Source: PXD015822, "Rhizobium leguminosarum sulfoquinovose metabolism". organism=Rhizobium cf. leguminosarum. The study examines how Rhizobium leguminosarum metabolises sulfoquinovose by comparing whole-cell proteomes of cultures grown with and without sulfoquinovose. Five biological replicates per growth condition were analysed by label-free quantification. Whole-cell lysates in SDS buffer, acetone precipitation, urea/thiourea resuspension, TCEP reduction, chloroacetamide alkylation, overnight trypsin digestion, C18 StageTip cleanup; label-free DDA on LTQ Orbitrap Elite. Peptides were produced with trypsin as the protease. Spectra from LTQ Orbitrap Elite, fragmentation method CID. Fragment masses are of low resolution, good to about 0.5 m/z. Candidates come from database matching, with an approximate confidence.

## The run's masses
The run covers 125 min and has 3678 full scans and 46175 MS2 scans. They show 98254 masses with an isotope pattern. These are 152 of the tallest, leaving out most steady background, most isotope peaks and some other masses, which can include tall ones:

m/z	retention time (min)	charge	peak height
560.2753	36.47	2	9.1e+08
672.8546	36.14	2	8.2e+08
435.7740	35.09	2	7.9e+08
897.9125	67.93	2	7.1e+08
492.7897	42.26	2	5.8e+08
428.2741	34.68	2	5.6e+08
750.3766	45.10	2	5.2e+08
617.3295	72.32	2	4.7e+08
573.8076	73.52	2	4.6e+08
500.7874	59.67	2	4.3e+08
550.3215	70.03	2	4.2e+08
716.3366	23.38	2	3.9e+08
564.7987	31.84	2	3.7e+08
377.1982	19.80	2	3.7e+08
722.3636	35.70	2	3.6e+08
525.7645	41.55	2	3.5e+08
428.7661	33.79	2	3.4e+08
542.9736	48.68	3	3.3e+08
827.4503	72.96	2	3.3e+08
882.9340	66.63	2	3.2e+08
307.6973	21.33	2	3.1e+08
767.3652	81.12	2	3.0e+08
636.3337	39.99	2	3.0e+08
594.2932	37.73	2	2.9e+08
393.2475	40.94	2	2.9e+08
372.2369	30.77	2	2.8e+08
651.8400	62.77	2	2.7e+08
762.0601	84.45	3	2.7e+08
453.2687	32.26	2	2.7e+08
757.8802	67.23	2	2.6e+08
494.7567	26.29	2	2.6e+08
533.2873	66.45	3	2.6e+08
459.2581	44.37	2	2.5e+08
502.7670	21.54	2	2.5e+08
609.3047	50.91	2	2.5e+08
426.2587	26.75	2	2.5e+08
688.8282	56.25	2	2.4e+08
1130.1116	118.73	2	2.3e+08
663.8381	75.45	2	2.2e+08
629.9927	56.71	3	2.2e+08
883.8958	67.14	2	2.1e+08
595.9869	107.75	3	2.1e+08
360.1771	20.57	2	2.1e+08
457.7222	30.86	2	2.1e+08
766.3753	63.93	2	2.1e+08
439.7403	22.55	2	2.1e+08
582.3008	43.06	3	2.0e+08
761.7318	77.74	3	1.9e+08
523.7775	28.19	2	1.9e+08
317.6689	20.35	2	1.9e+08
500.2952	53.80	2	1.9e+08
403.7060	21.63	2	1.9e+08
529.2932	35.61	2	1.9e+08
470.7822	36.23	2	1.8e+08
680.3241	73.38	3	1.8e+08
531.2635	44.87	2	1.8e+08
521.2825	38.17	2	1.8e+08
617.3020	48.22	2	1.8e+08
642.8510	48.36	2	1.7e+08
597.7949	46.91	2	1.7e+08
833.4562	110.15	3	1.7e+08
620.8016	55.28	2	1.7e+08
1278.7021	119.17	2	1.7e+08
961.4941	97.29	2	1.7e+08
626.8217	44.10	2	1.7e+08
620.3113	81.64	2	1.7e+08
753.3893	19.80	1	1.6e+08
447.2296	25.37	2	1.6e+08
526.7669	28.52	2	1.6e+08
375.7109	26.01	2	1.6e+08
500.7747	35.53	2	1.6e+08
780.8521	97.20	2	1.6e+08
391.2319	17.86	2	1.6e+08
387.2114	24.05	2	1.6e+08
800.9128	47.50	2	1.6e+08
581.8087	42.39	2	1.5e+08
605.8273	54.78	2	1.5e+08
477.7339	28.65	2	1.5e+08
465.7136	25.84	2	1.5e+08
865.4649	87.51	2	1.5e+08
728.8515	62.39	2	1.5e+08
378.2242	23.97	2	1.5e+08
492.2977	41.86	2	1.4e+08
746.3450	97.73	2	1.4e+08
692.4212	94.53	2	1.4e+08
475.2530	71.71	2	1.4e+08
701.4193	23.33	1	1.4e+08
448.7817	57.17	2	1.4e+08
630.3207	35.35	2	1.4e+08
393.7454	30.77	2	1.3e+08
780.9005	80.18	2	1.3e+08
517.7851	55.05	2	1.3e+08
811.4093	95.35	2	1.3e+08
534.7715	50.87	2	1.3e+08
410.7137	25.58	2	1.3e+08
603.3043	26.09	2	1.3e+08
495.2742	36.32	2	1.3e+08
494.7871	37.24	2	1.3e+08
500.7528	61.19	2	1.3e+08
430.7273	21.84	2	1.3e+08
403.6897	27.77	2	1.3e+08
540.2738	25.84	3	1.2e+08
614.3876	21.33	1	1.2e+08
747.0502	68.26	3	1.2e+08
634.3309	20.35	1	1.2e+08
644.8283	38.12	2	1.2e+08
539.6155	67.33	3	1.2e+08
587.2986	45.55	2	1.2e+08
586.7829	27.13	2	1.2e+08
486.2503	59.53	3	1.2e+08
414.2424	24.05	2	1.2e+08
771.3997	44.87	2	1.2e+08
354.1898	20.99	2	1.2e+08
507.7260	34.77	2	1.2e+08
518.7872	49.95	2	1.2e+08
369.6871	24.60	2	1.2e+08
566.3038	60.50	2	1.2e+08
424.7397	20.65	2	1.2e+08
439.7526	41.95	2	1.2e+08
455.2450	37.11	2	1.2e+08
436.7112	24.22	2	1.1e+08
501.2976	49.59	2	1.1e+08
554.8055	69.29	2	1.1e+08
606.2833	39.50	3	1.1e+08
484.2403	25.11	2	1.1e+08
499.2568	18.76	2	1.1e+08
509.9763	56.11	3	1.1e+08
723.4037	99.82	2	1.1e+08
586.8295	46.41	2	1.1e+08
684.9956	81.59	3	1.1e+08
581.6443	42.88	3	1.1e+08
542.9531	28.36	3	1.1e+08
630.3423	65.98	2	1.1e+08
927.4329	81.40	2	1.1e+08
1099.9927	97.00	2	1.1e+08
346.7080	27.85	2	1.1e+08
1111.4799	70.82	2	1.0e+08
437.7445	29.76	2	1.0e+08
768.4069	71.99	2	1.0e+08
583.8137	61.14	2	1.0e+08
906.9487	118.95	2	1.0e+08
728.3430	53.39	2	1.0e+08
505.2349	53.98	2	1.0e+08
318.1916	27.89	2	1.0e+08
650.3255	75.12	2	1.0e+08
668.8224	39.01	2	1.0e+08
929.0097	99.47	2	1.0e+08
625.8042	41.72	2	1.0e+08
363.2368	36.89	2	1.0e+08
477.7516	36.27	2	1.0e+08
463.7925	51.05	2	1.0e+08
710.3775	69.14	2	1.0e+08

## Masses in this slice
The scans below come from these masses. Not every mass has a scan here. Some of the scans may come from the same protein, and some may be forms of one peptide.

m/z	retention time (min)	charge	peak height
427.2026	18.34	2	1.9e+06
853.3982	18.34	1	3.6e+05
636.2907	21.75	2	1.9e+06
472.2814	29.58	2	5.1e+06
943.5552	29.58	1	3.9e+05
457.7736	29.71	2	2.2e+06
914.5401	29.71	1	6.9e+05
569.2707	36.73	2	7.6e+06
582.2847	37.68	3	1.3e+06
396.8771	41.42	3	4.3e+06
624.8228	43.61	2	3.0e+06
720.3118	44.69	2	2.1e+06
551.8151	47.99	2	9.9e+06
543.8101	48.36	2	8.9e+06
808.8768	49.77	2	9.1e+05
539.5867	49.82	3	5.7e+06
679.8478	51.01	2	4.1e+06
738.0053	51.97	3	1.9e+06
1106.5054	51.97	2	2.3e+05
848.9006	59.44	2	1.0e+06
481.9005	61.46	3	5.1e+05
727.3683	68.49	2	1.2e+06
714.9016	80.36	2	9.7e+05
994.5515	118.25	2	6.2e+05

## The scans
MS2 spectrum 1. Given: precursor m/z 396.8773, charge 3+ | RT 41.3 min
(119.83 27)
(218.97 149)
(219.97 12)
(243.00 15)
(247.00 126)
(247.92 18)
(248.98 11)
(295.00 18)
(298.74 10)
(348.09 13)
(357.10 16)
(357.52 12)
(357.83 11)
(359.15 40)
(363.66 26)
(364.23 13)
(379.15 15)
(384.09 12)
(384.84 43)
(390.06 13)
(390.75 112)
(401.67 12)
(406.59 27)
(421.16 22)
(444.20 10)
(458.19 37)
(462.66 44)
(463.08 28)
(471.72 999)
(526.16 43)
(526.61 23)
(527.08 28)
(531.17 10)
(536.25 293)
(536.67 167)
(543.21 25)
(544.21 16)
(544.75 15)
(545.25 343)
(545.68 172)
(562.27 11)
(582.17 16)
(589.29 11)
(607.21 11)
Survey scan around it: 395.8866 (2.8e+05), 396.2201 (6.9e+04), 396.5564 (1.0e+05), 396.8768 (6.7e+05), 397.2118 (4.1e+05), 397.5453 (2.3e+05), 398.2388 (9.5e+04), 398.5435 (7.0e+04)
Top hit: VFTDHMVLAR, 0.99
Protein: Branched-chain-amino-acid aminotransferase (HLI17_29760, A0A7Y2RAH3, Rhizobium laguerreae)
Assigned peaks: 359.15 y3; 458.19 y4; 363.66 y6(2+); 421.16 y7(2+); 471.72 y8(2+); 545.25 y9(2+); 247.00 b2; 462.66 y8-18(2+); 536.25 y9-18(2+); 406.59 b7-18(2+); 218.97 a2; 390.75 precursor-18(3+); 119.83 immonium F

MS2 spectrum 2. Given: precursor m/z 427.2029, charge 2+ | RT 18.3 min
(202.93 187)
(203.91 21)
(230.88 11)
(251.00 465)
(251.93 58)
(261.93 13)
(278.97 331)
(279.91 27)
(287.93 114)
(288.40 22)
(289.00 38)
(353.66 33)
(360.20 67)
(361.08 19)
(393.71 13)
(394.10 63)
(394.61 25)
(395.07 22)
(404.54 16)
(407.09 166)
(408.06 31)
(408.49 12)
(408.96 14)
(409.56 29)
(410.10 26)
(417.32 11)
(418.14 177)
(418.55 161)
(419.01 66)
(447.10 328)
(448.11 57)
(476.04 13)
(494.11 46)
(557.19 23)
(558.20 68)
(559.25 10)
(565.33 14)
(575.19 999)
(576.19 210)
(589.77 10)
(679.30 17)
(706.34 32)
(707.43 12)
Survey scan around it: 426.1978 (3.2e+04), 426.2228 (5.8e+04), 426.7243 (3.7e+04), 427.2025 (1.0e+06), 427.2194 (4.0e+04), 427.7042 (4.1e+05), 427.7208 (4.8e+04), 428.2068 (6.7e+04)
Top hit: FMQSANR, 0.99
Protein: Branched-chain-amino-acid aminotransferase (HLI17_29760, A0A7Y2RAH3, Rhizobium laguerreae)
Assigned peaks: 360.20 y3; 447.10 y4; 575.19 y5; 287.93 y5(2+); 706.34 y6; 353.66 y6(2+); 278.97 b2; 407.09 b3; 494.11 b4; 557.19 y5-18; 558.20 y5-17; 251.00 a2; 418.14 precursor-18(2+); 361.08 y3 isotope; 408.06 b3 isotope; 448.11 y4 isotope; 559.25 y5-17 isotope; 576.19 y5 isotope; 707.43 y6 isotope

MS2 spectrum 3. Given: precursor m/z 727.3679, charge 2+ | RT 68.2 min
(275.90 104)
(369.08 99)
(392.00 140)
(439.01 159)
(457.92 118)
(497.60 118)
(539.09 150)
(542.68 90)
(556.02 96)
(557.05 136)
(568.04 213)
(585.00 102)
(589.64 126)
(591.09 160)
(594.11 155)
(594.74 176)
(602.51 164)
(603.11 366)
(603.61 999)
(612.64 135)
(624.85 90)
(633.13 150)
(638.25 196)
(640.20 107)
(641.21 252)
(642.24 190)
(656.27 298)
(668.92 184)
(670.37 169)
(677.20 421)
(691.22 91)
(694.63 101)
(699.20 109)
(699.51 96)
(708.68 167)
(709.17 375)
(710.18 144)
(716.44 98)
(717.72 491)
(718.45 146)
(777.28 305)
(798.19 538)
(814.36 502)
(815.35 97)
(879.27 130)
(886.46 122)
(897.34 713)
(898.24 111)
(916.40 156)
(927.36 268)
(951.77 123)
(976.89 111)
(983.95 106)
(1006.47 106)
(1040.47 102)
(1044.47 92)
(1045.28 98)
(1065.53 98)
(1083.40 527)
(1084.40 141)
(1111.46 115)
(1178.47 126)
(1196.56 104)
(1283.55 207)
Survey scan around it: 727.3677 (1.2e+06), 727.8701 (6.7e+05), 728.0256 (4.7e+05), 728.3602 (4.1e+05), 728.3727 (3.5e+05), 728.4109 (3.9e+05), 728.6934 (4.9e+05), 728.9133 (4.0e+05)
Top hit: AVSLWVETEYTR, 0.99
Protein: Branched-chain-amino-acid aminotransferase (HLI17_29760, A0A7Y2RAH3, Rhizobium laguerreae)
Assigned peaks: 275.90 y2; 439.01 y3; 568.04 y4; 798.19 y6; 897.34 y7; 1083.40 y8; 1196.56 y9; 1283.55 y10; 557.05 b5; 656.27 b6; 886.46 b8; 1178.47 b10; 879.27 y7-18; 539.09 b5-18; 638.25 b6-18; 718.45 precursor-18(2+); 898.24 y7 isotope; 1084.40 y8 isotope

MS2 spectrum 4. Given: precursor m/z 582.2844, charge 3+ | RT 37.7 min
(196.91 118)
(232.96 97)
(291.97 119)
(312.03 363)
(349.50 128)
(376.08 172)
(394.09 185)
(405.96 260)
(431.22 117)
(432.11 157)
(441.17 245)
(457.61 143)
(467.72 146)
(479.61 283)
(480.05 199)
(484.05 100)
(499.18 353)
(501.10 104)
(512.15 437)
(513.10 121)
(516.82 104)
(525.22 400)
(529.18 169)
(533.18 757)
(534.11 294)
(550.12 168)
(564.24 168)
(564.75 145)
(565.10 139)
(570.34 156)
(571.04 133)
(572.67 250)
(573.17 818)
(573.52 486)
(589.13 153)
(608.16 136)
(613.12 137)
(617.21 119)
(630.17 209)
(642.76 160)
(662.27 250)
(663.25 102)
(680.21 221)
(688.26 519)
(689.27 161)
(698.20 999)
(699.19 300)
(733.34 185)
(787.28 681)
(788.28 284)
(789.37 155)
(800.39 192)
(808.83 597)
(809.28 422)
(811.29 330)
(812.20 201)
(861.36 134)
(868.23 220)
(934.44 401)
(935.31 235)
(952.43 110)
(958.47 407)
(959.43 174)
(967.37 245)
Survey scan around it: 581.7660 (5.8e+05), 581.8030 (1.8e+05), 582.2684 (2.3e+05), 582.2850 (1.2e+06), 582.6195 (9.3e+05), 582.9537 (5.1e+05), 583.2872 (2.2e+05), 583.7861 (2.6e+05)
Top hit: KGC(cam)DQVVFLDAAEHR, 0.99
Protein: Branched-chain-amino-acid aminotransferase (HLI17_29760, A0A7Y2RAH3, Rhizobium laguerreae)
Assigned peaks: 312.03 y2; 441.17 y3; 512.15 y4; 698.20 y6; 811.29 y7; 958.47 y8; 479.61 y8(2+); 529.18 y9(2+); 642.76 y11(2+); 808.83 y14(2+); 589.13 b5; 688.26 b6; 787.28 b7; 394.09 b7(2+); 934.44 b8; 467.72 b8(2+); 617.21 b11(2+); 680.21 y6-18; 513.10 y4 isotope; 689.27 b6 isotope; 699.19 y6 isotope; 788.28 b7 isotope; 812.20 y7 isotope; 935.31 b8 isotope; 959.43 y8 isotope

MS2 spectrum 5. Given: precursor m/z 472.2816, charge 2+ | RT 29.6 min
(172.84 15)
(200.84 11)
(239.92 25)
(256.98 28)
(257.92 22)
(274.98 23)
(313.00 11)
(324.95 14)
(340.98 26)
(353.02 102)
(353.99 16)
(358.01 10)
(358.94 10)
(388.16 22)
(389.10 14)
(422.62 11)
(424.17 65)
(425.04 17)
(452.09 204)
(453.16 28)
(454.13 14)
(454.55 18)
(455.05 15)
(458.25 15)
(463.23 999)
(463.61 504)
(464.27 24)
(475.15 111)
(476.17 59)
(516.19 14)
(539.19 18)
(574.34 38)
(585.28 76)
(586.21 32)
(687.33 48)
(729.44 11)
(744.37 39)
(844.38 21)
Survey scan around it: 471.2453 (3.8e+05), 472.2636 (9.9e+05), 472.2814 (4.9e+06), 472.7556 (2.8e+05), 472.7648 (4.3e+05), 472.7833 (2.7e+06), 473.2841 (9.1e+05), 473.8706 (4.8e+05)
Top hit: QQLVSLQK, 0.98
Protein: Branched-chain-amino-acid aminotransferase (HLI17_29760, A0A7Y2RAH3, Rhizobium laguerreae)
Assigned peaks: 274.98 y2; 388.16 y3; 475.15 y4; 574.34 y5; 687.33 y6; 256.98 b2; 239.92 b2-17; 353.02 b3-17; 452.09 b4-17; 463.23 precursor-18(2+); 353.99 b3-17 isotope; 453.16 b4-17 isotope

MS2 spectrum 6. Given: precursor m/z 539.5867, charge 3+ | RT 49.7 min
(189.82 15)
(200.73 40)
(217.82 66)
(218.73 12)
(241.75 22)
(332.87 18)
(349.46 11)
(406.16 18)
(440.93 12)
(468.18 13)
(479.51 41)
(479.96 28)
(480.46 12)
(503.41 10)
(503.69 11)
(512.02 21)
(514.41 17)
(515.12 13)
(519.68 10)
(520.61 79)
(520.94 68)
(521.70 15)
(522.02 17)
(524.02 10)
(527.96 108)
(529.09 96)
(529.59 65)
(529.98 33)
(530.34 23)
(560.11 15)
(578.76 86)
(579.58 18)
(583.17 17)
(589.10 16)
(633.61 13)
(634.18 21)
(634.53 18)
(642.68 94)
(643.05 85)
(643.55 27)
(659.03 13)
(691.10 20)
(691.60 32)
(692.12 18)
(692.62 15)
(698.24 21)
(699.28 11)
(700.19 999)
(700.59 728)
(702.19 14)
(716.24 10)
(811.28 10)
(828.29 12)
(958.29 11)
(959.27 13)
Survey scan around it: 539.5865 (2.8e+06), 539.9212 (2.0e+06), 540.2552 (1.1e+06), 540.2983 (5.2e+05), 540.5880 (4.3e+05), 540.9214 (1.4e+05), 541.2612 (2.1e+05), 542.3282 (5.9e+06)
Compared with scan 4, this peptide measures about 128.09 Da lighter. Recurring here: that scan's y4, y6, y8(2+), y9(2+) and y11(2+).
Top hit: GC(cam)DQVVFLDAAEHR, 0.99
Protein: Branched-chain-amino-acid aminotransferase (HLI17_29760, A0A7Y2RAH3, Rhizobium laguerreae)
Assigned peaks: 512.02 y4; 698.24 y6; 479.51 y8(2+); 529.59 y9(2+); 578.76 y10(2+); 642.68 y11(2+); 700.19 y12(2+); 217.82 b2; 691.10 y12-18(2+); 699.28 y6 isotope

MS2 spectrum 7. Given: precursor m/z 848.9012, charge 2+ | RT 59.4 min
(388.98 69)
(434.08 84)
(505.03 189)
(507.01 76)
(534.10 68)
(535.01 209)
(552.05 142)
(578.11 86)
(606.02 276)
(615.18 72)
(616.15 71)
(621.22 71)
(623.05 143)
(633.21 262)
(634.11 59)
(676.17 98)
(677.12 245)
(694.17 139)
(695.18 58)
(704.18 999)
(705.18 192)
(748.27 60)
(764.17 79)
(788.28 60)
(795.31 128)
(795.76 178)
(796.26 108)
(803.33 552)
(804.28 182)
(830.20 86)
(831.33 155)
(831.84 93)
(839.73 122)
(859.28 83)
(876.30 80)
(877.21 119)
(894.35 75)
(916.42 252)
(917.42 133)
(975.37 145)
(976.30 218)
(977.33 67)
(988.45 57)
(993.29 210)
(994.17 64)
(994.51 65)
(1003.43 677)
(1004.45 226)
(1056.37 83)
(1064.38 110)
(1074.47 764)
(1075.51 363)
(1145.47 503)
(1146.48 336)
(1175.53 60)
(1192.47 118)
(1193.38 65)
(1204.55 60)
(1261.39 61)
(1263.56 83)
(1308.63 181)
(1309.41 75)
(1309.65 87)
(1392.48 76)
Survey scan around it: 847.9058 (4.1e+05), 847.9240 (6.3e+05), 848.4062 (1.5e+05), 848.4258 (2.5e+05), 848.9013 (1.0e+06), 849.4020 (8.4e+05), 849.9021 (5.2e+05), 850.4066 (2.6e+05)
Top hit: C(cam)GGNYAASLVAQAEASK, 0.99
Protein: Branched-chain-amino-acid aminotransferase (HLI17_29760, A0A7Y2RAH3, Rhizobium laguerreae)
Assigned peaks: 434.08 y4; 505.03 y5; 633.21 y6; 704.18 y7; 803.33 y8; 916.42 y9; 1003.43 y10; 1074.47 y11; 1145.47 y12; 1308.63 y13; 388.98 b4; 552.05 b5; 623.05 b6; 694.17 b7; 894.35 b9; 993.29 b10; 1064.38 b11; 1192.47 b12; 1263.56 b13; 1392.48 b14; 615.18 y6-18; 534.10 b5-18; 535.01 b5-17; 606.02 b6-17; 676.17 b7-18; 677.12 b7-17; 764.17 b8-17; 876.30 b9-18; 877.21 b9-17; 975.37 b10-18; 976.30 b10-17; 1175.53 b12-17; 839.73 precursor-18(2+); 634.11 y6 isotope; 695.18 b7 isotope; 705.18 y7 isotope; 804.28 y8 isotope; 917.42 y9 isotope; 977.33 b10-17 isotope; 994.17 b10 isotope; 1004.45 y10 isotope; 1075.51 y11 isotope; 1146.48 y12 isotope; 1193.38 b12 isotope

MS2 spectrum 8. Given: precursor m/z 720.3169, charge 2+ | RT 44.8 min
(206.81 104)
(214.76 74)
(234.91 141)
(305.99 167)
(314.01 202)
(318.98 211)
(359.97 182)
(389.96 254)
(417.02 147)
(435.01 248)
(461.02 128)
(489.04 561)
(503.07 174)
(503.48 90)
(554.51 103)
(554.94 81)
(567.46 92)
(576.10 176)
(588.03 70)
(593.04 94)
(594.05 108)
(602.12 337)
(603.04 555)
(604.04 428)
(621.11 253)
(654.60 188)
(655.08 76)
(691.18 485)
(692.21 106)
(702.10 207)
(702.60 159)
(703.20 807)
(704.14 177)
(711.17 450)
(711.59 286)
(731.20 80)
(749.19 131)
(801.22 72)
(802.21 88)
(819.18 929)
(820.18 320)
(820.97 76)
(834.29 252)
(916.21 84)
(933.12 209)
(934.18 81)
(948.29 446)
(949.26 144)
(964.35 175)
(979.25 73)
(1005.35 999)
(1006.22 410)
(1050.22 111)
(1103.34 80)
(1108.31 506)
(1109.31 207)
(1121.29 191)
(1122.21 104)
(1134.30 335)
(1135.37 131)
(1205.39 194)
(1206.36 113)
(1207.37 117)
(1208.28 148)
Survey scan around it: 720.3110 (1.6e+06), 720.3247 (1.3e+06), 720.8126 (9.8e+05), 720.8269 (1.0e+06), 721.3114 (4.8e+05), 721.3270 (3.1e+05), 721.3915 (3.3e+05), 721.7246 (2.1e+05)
Top hit: SFAEWQDDAASGR, 0.90
Protein: Branched-chain-amino-acid aminotransferase (HLI17_29760, A0A7Y2RAH3, Rhizobium laguerreae)
Assigned peaks: 318.98 y3; 389.96 y4; 461.02 y5; 576.10 y6; 691.18 y7; 819.18 y8; 1005.35 y9; 503.07 y9(2+); 1134.30 y10; 1205.39 y11; 234.91 b2; 305.99 b3; 435.01 b4; 621.11 b5; 749.19 b6; 979.25 b8; 1050.22 b9; 1121.29 b10; 1208.28 b11; 801.22 y8-18; 802.21 y8-17; 417.02 b4-18; 731.20 b6-18; 1103.34 b10-18; 593.04 a5; 603.04 y11(2+) or b5-18; 711.17 precursor-18(2+); 692.21 y7 isotope; 820.18 y8 isotope; 1006.22 y9 isotope; 1122.21 b10 isotope; 1135.37 y10 isotope; 1206.36 y11 isotope

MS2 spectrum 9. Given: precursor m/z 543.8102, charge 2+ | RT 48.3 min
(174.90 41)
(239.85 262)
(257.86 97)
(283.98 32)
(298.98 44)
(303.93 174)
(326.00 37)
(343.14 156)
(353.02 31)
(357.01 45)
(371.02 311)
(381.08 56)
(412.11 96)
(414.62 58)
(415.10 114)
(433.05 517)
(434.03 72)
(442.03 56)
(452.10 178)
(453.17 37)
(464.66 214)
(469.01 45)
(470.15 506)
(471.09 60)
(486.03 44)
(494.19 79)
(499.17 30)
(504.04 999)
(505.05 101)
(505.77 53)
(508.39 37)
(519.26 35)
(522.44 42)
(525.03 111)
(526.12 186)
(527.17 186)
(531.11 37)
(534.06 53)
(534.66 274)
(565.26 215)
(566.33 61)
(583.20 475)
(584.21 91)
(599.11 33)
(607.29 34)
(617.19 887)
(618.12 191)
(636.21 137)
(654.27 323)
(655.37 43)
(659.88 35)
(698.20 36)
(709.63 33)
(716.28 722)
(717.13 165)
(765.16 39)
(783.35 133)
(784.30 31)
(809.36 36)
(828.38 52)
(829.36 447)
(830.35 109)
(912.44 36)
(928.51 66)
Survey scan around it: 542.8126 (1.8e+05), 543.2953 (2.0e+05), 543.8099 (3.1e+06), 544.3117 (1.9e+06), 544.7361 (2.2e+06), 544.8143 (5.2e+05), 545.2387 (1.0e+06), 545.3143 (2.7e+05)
Top hit: ASVIVLAEER, 0.99
Protein: Branched-chain-amino-acid aminotransferase (HLI17_29760, A0A7Y2RAH3, Rhizobium laguerreae)
Assigned peaks: 174.90 y1; 303.93 y2; 433.05 y3; 504.04 y4; 617.19 y5; 716.28 y6; 829.36 y7; 928.51 y8; 464.66 y8(2+); 371.02 b4; 470.15 b5; 583.20 b6; 654.27 b7; 783.35 b8; 912.44 b9; 486.03 y4-18; 599.11 y5-18; 698.20 y6-18; 353.02 b4-18; 452.10 b5-18; 565.26 b6-18; 636.21 b7-18; 343.14 a4; 415.10 y3-18 or y7(2+); 534.66 precursor-18(2+); 434.03 y3 isotope; 453.17 b5-18 isotope; 471.09 b5 isotope; 505.05 y4 isotope; 566.33 b6-18 isotope; 584.21 b6 isotope; 618.12 y5 isotope; 655.37 b7 isotope; 717.13 y6 isotope; 784.30 b8 isotope; 830.35 y7 isotope

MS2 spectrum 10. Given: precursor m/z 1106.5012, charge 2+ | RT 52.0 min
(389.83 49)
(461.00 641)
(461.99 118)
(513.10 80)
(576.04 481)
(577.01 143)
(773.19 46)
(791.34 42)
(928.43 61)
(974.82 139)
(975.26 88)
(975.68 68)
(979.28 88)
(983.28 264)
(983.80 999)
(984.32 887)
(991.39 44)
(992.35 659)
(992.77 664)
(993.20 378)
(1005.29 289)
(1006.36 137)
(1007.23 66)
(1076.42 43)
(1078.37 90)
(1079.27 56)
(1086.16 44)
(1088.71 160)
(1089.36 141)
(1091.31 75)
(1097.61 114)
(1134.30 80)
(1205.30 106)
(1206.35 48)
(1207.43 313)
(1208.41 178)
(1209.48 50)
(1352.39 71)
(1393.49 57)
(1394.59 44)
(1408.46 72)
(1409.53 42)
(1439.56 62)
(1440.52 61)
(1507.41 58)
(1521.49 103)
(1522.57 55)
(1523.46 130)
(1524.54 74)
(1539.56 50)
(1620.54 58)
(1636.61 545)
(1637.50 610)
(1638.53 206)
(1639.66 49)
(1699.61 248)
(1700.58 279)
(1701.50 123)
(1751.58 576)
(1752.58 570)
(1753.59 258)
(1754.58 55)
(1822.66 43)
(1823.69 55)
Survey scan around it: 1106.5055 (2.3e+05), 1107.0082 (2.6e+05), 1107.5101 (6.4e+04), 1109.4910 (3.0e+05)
Compared with scan 8, this peptide measures about 772.37 Da heavier. The peaks in common include scan 8's y5, y6, y9, y10 and y11. Shifted by that mass: scan 8's b3 to 1078.37 (b9 here), b4 to 1207.43 (b10 here), b5 to 1393.49 (b11 here), b6 to 1521.49 (b12 here), b8 to 1751.58 (b14 here).
Top hit: VEQRPYSFAEWQDDAASGR, 0.99
Protein: Branched-chain-amino-acid aminotransferase (HLI17_29760, A0A7Y2RAH3, Rhizobium laguerreae)
Assigned peaks: 461.00 y5; 576.04 y6; 1005.29 y9; 1134.30 y10; 1205.30 y11; 1352.39 y12; 1439.56 y13; 1699.61 y15; 928.43 y16(2+); 992.77 y17(2+); 513.10 b4; 773.19 b6; 1078.37 b9; 1207.43 b10; 1393.49 b11; 1521.49 b12; 1636.61 b13; 1751.58 b14; 1822.66 b15; 983.28 y17-18(2+); 979.28 a8; 1097.61 precursor-18(2+); 461.99 y5 isotope; 577.01 y6 isotope; 1006.36 y9 isotope; 1079.27 b9 isotope; 1206.35 y11 isotope; 1208.41 b10 isotope; 1394.59 b11 isotope; 1440.52 y13 isotope; 1522.57 b12 isotope; 1637.50 b13 isotope; 1700.58 y15 isotope; 1752.58 b14 isotope; 1823.69 b15 isotope

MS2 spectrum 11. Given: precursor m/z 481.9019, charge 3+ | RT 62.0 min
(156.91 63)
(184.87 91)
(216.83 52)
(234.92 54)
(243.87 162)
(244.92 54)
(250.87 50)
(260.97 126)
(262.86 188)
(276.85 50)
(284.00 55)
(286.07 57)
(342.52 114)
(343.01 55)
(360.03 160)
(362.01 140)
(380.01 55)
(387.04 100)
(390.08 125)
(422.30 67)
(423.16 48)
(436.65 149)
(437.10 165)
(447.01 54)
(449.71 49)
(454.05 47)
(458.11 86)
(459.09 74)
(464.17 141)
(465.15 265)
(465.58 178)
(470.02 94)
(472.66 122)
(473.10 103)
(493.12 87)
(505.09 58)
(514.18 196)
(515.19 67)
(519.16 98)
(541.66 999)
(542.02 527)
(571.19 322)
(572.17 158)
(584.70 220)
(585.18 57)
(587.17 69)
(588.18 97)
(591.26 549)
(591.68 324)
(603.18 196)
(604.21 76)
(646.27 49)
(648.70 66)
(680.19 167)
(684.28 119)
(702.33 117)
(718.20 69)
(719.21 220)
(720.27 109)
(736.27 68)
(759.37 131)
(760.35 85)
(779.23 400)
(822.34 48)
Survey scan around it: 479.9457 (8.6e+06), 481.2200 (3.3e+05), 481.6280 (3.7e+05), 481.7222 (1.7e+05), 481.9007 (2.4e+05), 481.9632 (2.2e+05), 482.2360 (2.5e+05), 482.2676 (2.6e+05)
Top hit: none found

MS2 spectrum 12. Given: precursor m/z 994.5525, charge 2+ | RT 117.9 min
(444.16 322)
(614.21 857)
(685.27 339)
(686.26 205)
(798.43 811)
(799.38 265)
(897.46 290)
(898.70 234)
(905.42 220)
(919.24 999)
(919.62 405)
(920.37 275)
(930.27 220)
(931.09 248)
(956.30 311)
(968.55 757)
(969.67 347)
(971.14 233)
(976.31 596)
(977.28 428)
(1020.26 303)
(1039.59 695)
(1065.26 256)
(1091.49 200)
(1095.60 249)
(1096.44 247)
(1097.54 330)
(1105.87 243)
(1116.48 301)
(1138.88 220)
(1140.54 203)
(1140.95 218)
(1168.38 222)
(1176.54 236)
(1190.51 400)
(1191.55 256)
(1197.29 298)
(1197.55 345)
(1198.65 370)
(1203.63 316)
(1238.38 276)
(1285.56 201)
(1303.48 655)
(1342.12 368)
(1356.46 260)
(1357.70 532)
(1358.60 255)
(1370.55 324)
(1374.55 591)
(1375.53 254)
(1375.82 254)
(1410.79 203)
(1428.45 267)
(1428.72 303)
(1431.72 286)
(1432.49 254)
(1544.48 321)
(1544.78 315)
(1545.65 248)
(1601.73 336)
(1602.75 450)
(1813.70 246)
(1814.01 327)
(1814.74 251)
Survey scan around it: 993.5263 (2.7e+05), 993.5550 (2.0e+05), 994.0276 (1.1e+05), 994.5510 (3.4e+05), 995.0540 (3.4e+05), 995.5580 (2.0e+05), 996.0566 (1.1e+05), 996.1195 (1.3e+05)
Top hit: LVEAFAC(cam)GTAAVLAGIGLVR, 0.99
Protein: Branched-chain-amino-acid aminotransferase (HLI17_29760, A0A7Y2RAH3, Rhizobium laguerreae)
Assigned peaks: 444.16 y4; 614.21 y6; 685.27 y7; 798.43 y8; 897.46 y9; 968.55 y10; 1039.59 y11; 1140.54 y12; 1197.55 y13; 1357.70 y14; 1428.72 y15; 1020.26 b10; 1091.49 b11; 1190.51 b12; 1303.48 b13; 1374.55 b14; 1431.72 b15; 1544.78 b16; 1601.73 b17; 1814.01 b19; 1285.56 b13-18; 799.38 y8 isotope; 969.67 y10 isotope; 1191.55 b12 isotope; 1358.60 y14 isotope; 1375.53 b14 isotope; 1545.65 b16 isotope

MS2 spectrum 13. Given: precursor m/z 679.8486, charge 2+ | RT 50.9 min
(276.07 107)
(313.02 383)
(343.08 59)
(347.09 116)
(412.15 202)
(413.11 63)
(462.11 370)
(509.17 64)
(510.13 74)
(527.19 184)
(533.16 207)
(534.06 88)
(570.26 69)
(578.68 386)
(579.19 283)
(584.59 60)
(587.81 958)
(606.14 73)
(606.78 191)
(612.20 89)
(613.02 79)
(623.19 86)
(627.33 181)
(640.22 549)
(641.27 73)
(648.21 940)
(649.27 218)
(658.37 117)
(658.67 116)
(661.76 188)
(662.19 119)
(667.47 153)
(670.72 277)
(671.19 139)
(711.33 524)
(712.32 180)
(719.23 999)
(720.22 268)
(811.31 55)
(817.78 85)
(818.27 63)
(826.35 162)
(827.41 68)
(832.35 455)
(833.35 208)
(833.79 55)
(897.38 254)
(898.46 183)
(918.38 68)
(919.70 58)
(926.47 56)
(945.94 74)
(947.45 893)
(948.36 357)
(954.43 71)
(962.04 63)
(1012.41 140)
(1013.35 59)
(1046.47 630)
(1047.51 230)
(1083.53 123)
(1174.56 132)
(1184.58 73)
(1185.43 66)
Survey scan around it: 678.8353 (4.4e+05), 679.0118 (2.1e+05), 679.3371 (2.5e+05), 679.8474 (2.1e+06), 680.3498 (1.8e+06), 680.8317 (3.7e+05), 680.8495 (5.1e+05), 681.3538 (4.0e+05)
Top hit: AIQVDLADADATR, 0.99
Protein: Short-chain dehydrogenase (A4A59_19645, A0A154IH96, Rhizobium leguminosarum)
Assigned peaks: 276.07 y2; 347.09 y3; 462.11 y4; 533.16 y5; 648.21 y6; 719.23 y7; 832.35 y8; 947.45 y9; 1046.47 y10; 1174.56 y11; 587.81 y11(2+); 313.02 b3; 412.15 b4; 527.19 b5; 640.22 b6; 711.33 b7; 826.35 b8; 897.38 b9; 1012.41 b10; 1083.53 b11; 1184.58 b12; 509.17 b5-18; 510.13 b5-17; 623.19 b6-17; 670.72 precursor-18(2+); 413.11 b4 isotope; 534.06 y5 isotope; 641.27 b6 isotope; 649.27 y6 isotope; 712.32 b7 isotope; 720.22 y7 isotope; 827.41 b8 isotope; 833.35 y8 isotope; 898.46 b9 isotope; 948.36 y9 isotope; 1013.35 b10 isotope; 1047.51 y10 isotope; 1185.43 b12 isotope

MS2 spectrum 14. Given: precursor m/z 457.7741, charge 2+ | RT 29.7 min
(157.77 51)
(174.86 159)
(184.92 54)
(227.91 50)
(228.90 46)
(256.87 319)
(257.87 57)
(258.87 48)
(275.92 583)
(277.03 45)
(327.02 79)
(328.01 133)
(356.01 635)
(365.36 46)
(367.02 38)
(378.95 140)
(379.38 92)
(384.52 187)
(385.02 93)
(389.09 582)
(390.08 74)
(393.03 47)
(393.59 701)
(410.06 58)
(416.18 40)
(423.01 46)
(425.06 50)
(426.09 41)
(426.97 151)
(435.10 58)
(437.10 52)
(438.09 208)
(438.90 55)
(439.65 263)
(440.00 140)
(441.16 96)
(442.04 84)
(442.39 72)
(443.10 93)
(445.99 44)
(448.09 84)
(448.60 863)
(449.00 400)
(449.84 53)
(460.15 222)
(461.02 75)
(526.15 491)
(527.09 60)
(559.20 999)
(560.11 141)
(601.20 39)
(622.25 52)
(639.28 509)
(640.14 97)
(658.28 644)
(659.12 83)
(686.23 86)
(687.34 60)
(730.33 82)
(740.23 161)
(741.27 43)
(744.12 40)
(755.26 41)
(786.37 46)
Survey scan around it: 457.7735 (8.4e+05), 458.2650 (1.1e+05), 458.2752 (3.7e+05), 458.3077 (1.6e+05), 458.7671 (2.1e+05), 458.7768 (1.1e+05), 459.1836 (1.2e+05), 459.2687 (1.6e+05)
Top hit: GAQVVALTR, 0.99
Protein: Short-chain dehydrogenase (A4A59_19645, A0A154IH96, Rhizobium leguminosarum)
Assigned peaks: 174.86 y1; 275.92 y2; 389.09 y3; 460.15 y4; 559.20 y5; 658.28 y6; 786.37 y7; 393.59 y7(2+); 256.87 b3; 356.01 b4; 526.15 b6; 639.28 b7; 740.23 b8; 443.10 y4-17; 437.10 b5-18; 438.09 b5-17; 622.25 b7-17; 328.01 a4; 448.60 precursor-18(2+); 390.08 y3 isotope; 438.90 b5-17 isotope; 461.02 y4 isotope; 527.09 b6 isotope; 560.11 y5 isotope; 640.14 b7 isotope; 659.12 y6 isotope; 741.27 b8 isotope

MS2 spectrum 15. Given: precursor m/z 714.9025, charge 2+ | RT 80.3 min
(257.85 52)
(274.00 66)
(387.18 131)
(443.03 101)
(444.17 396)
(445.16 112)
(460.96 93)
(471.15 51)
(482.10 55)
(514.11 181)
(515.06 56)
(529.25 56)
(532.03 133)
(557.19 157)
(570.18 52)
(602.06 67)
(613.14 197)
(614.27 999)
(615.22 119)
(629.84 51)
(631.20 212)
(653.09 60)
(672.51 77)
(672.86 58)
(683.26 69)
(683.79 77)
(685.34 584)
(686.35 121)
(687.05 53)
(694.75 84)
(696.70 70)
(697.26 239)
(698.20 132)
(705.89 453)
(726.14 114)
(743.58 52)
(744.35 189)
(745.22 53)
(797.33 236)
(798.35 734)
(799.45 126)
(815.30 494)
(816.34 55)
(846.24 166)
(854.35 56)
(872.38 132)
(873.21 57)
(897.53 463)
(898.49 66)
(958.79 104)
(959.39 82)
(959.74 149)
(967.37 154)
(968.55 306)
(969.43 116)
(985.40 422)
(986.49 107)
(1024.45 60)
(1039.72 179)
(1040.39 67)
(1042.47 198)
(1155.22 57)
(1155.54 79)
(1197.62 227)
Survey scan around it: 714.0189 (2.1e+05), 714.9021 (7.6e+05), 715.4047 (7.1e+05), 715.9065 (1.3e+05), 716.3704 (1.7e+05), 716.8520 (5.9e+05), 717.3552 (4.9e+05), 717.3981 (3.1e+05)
Compared with scan 12, the neutral mass is about 559.30 Da lighter. Shared peaks include scan 12's y4, y6, y7, y8, y9, y10 and y13. Moved by the same mass: that scan's b10 to 460.96 (b5 here), b11 to 532.03 (b6 here), b12 to 631.20 (b7 here), b13 to 744.35 (b8 here), b14 to 815.30 (b9 here).
Top hit: AC(cam)GTAAVLAGIGLVR, 0.99
Protein: Branched-chain-amino-acid aminotransferase (HLI17_29760, A0A7Y2RAH3, Rhizobium laguerreae)
Assigned peaks: 274.00 y2; 387.18 y3; 444.17 y4; 557.19 y5; 614.27 y6; 685.34 y7; 798.35 y8; 897.53 y9; 968.55 y10; 1197.62 y13; 460.96 b5; 532.03 b6; 631.20 b7; 744.35 b8; 815.30 b9; 872.38 b10; 985.40 b11; 1042.47 b12; 1155.54 b13; 443.03 b5-18; 514.11 b6-18; 613.14 b7-18; 797.33 b9-18; 854.35 b10-18; 967.37 b11-18; 1024.45 b12-18; 705.89 precursor-18(2+); 445.16 y4 isotope; 615.22 y6 isotope; 686.35 y7 isotope; 745.22 b8 isotope; 799.45 y8 isotope; 816.34 b9 isotope; 873.21 b10 isotope; 898.49 y9 isotope; 969.43 y10 isotope; 986.49 b11 isotope

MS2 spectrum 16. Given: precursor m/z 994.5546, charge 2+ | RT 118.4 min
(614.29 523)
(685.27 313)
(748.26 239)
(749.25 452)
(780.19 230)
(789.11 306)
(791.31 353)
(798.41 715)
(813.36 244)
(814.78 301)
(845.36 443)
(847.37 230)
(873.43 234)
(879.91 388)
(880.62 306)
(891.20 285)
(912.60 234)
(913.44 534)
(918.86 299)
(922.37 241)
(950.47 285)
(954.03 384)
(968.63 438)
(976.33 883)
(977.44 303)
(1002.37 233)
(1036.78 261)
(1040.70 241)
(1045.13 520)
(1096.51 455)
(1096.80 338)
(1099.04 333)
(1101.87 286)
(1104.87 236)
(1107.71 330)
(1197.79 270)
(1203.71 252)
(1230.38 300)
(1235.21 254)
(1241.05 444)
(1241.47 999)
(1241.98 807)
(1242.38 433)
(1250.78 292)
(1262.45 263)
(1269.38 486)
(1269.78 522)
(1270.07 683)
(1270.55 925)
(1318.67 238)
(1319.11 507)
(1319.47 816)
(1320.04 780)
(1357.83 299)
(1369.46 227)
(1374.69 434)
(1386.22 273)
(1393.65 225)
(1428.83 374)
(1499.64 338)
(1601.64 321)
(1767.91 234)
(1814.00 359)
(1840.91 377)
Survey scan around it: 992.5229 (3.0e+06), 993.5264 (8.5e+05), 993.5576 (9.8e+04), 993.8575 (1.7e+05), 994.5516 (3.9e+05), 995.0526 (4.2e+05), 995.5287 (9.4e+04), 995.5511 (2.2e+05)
Same precursor as scan 12. The peaks in common include that scan's b19, y6, y7, y8, y10, y13, y14 and y15.
Top hit: LVEAFAC(cam)GTAAVLAGIGLVR, 0.90
Protein: Branched-chain-amino-acid aminotransferase (HLI17_29760, A0A7Y2RAH3, Rhizobium laguerreae)
Assigned peaks: 614.29 y6; 685.27 y7; 798.41 y8; 968.63 y10; 1197.79 y13; 1357.83 y14; 1428.83 y15; 791.31 b7; 1374.69 b14; 1601.64 b17; 1814.00 b19; 1002.37 b10-18

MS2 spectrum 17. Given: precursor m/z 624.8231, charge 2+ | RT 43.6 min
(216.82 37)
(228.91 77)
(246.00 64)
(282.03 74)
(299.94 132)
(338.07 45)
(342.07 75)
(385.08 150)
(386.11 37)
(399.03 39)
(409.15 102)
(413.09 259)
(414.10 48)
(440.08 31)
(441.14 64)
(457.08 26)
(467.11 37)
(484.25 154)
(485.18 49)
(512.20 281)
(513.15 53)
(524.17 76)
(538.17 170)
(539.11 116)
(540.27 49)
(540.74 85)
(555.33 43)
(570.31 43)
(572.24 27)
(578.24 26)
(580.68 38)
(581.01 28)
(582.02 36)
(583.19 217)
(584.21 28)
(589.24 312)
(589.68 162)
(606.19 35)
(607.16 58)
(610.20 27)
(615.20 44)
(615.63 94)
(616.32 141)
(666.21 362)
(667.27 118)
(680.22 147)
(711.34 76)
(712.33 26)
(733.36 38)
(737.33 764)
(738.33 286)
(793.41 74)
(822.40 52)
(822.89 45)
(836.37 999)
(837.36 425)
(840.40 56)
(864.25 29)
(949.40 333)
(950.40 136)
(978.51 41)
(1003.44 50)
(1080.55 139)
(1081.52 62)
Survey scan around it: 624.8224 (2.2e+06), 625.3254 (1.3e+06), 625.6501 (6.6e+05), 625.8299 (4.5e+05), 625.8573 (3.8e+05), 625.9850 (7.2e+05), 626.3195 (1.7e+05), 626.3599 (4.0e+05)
Top hit: APMIVAQEYAR, 0.50 / APMLVAQEYAR, 0.50
Leucine and isoleucine cannot be told apart here.
Protein: Short-chain dehydrogenase (A4A59_19645, A0A154IH96, Rhizobium leguminosarum)
Assigned peaks (top candidate): 246.00 y2; 409.15 y3; 538.17 y4; 666.21 y5; 737.33 y6; 836.37 y7; 949.40 y8; 1080.55 y9; 540.74 y9(2+); 589.24 y10(2+); 299.94 b3; 413.09 b4; 512.20 b5; 583.19 b6; 711.34 b7; 840.40 b8; 1003.44 b9; 282.03 b3-18; 822.40 b8-18; 385.08 a4; 484.25 a5; 615.63 precursor-18(2+); 414.10 b4 isotope; 513.15 b5 isotope; 584.21 b6 isotope; 667.27 y5 isotope; 712.33 b7 isotope; 738.33 y6 isotope; 837.36 y7 isotope; 950.40 y8 isotope; 1081.52 y9 isotope

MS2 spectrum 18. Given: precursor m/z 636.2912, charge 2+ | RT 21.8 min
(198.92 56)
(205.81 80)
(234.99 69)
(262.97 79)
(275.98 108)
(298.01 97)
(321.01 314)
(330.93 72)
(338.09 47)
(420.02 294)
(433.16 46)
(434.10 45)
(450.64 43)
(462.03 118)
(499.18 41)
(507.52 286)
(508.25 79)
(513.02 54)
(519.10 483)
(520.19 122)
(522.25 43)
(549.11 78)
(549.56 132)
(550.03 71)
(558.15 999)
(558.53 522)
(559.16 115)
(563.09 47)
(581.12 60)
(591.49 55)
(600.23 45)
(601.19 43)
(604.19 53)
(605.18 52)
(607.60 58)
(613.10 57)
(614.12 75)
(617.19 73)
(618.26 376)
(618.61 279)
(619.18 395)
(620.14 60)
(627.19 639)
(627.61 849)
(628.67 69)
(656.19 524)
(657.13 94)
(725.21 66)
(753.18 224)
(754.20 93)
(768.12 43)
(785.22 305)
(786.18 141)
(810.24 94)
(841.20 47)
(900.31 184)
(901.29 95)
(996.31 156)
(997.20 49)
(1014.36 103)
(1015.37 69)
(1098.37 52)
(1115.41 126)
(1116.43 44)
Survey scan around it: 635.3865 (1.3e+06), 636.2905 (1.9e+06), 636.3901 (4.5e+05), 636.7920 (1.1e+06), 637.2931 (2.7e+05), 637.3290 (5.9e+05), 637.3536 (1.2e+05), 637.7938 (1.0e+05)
Top hit: GVTNDEHGWTR, 0.99
Protein: Branched-chain-amino-acid aminotransferase (HLI17_29760, A0A7Y2RAH3, Rhizobium laguerreae)
Assigned peaks: 275.98 y2; 462.03 y3; 519.10 y4; 656.19 y5; 785.22 y6; 900.31 y7; 450.64 y7(2+); 1014.36 y8; 507.52 y8(2+); 1115.41 y9; 558.15 y9(2+); 753.18 b7; 810.24 b8; 996.31 b9; 768.12 y6-17; 1098.37 y9-17; 725.21 a7; 627.19 precursor-18(2+); 520.19 y4 isotope; 657.13 y5 isotope; 754.20 b7 isotope; 786.18 y6 isotope; 901.29 y7 isotope; 1015.37 y8 isotope; 1116.43 y9 isotope

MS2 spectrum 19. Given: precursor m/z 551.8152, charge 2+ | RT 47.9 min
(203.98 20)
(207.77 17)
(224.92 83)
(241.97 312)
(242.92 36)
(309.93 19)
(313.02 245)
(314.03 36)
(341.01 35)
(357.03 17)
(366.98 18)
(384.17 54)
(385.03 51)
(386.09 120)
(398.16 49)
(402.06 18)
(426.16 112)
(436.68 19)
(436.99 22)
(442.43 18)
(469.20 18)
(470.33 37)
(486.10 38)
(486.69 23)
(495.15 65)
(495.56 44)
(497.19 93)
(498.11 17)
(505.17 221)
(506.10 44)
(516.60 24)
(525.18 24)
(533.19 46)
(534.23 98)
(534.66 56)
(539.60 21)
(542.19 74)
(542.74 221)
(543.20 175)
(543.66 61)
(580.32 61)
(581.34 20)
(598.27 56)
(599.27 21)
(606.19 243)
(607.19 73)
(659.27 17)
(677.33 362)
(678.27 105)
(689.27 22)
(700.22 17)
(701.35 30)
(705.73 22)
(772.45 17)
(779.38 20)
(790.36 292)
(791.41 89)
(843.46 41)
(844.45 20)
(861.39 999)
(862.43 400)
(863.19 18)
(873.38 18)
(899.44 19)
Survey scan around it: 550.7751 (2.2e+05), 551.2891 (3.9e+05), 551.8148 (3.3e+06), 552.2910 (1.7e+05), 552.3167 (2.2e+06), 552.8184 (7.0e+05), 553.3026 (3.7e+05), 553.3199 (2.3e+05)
Top hit: IQALATPGFGK, 0.99
Protein: Branched-chain-amino-acid aminotransferase (HLI17_29760, A0A7Y2RAH3, Rhizobium laguerreae)
Assigned peaks: 505.17 y5; 606.19 y6; 677.33 y7; 790.36 y8; 861.39 y9; 495.15 y10(2+); 241.97 b2; 313.02 b3; 426.16 b4; 497.19 b5; 598.27 b6; 899.44 b9; 843.46 y9-18; 224.92 b2-17; 580.32 b6-18; 398.16 a4; 542.74 precursor-18(2+); 498.11 b5 isotope; 506.10 y5 isotope; 581.34 b6-18 isotope; 599.27 b6 isotope; 607.19 y6 isotope; 791.41 y8 isotope; 862.43 y9 isotope

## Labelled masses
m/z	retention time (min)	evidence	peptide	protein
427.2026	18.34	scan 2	FMQSANR	Branched-chain-amino-acid aminotransferase (A0A7Y2RAH3)
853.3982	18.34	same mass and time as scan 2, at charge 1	FMQSANR	Branched-chain-amino-acid aminotransferase (A0A7Y2RAH3)
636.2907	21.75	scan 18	GVTNDEHGWTR	Branched-chain-amino-acid aminotransferase (A0A7Y2RAH3)
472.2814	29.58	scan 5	QQLVSLQK	Branched-chain-amino-acid aminotransferase (A0A7Y2RAH3)
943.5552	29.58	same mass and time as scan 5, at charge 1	QQLVSLQK	Branched-chain-amino-acid aminotransferase (A0A7Y2RAH3)
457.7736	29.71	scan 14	GAQVVALTR	Short-chain dehydrogenase (A0A154IH96)
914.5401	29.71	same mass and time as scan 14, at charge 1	GAQVVALTR	Short-chain dehydrogenase (A0A154IH96)
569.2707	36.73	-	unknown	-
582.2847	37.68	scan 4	KGC(cam)DQVVFLDAAEHR	Branched-chain-amino-acid aminotransferase (A0A7Y2RAH3)
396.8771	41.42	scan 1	VFTDHMVLAR	Branched-chain-amino-acid aminotransferase (A0A7Y2RAH3)
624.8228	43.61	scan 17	APMIVAQEYAR (I or L uncertain)	Short-chain dehydrogenase (A0A154IH96)
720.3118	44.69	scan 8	SFAEWQDDAASGR	Branched-chain-amino-acid aminotransferase (A0A7Y2RAH3)
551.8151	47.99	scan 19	IQALATPGFGK	Branched-chain-amino-acid aminotransferase (A0A7Y2RAH3)
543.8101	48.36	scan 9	ASVIVLAEER	Branched-chain-amino-acid aminotransferase (A0A7Y2RAH3)
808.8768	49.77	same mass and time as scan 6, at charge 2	GC(cam)DQVVFLDAAEHR	Branched-chain-amino-acid aminotransferase (A0A7Y2RAH3)
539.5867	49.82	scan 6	GC(cam)DQVVFLDAAEHR	Branched-chain-amino-acid aminotransferase (A0A7Y2RAH3)
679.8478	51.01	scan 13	AIQVDLADADATR	Short-chain dehydrogenase (A0A154IH96)
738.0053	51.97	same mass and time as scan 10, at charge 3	VEQRPYSFAEWQDDAASGR	Branched-chain-amino-acid aminotransferase (A0A7Y2RAH3)
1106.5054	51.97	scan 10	VEQRPYSFAEWQDDAASGR	Branched-chain-amino-acid aminotransferase (A0A7Y2RAH3)
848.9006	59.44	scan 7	C(cam)GGNYAASLVAQAEASK	Branched-chain-amino-acid aminotransferase (A0A7Y2RAH3)
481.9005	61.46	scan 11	unknown	-
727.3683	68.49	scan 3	AVSLWVETEYTR	Branched-chain-amino-acid aminotransferase (A0A7Y2RAH3)
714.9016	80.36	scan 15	AC(cam)GTAAVLAGIGLVR	Branched-chain-amino-acid aminotransferase (A0A7Y2RAH3)
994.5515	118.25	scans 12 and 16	LVEAFAC(cam)GTAAVLAGIGLVR	Branched-chain-amino-acid aminotransferase (A0A7Y2RAH3)

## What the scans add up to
- Scans 1, 2, 3, 4, 5, 6, 7, 8, 9, 10, 12, 15, 16, 18 and 19: 14 peptides of Branched-chain-amino-acid aminotransferase (HLI17_29760, A0A7Y2RAH3, Rhizobium laguerreae). These scans cover residues 24-44, 103-109, 182-193, 204-235, 270-279, 283-321 and 343-361 of its 365 residues.
- Scans 13, 14 and 17: 3 peptides of Short-chain dehydrogenase (A4A59_19645, A0A154IH96, Rhizobium leguminosarum). These scans cover residues 29-37, 53-65 and 107-117 of its 241 residues.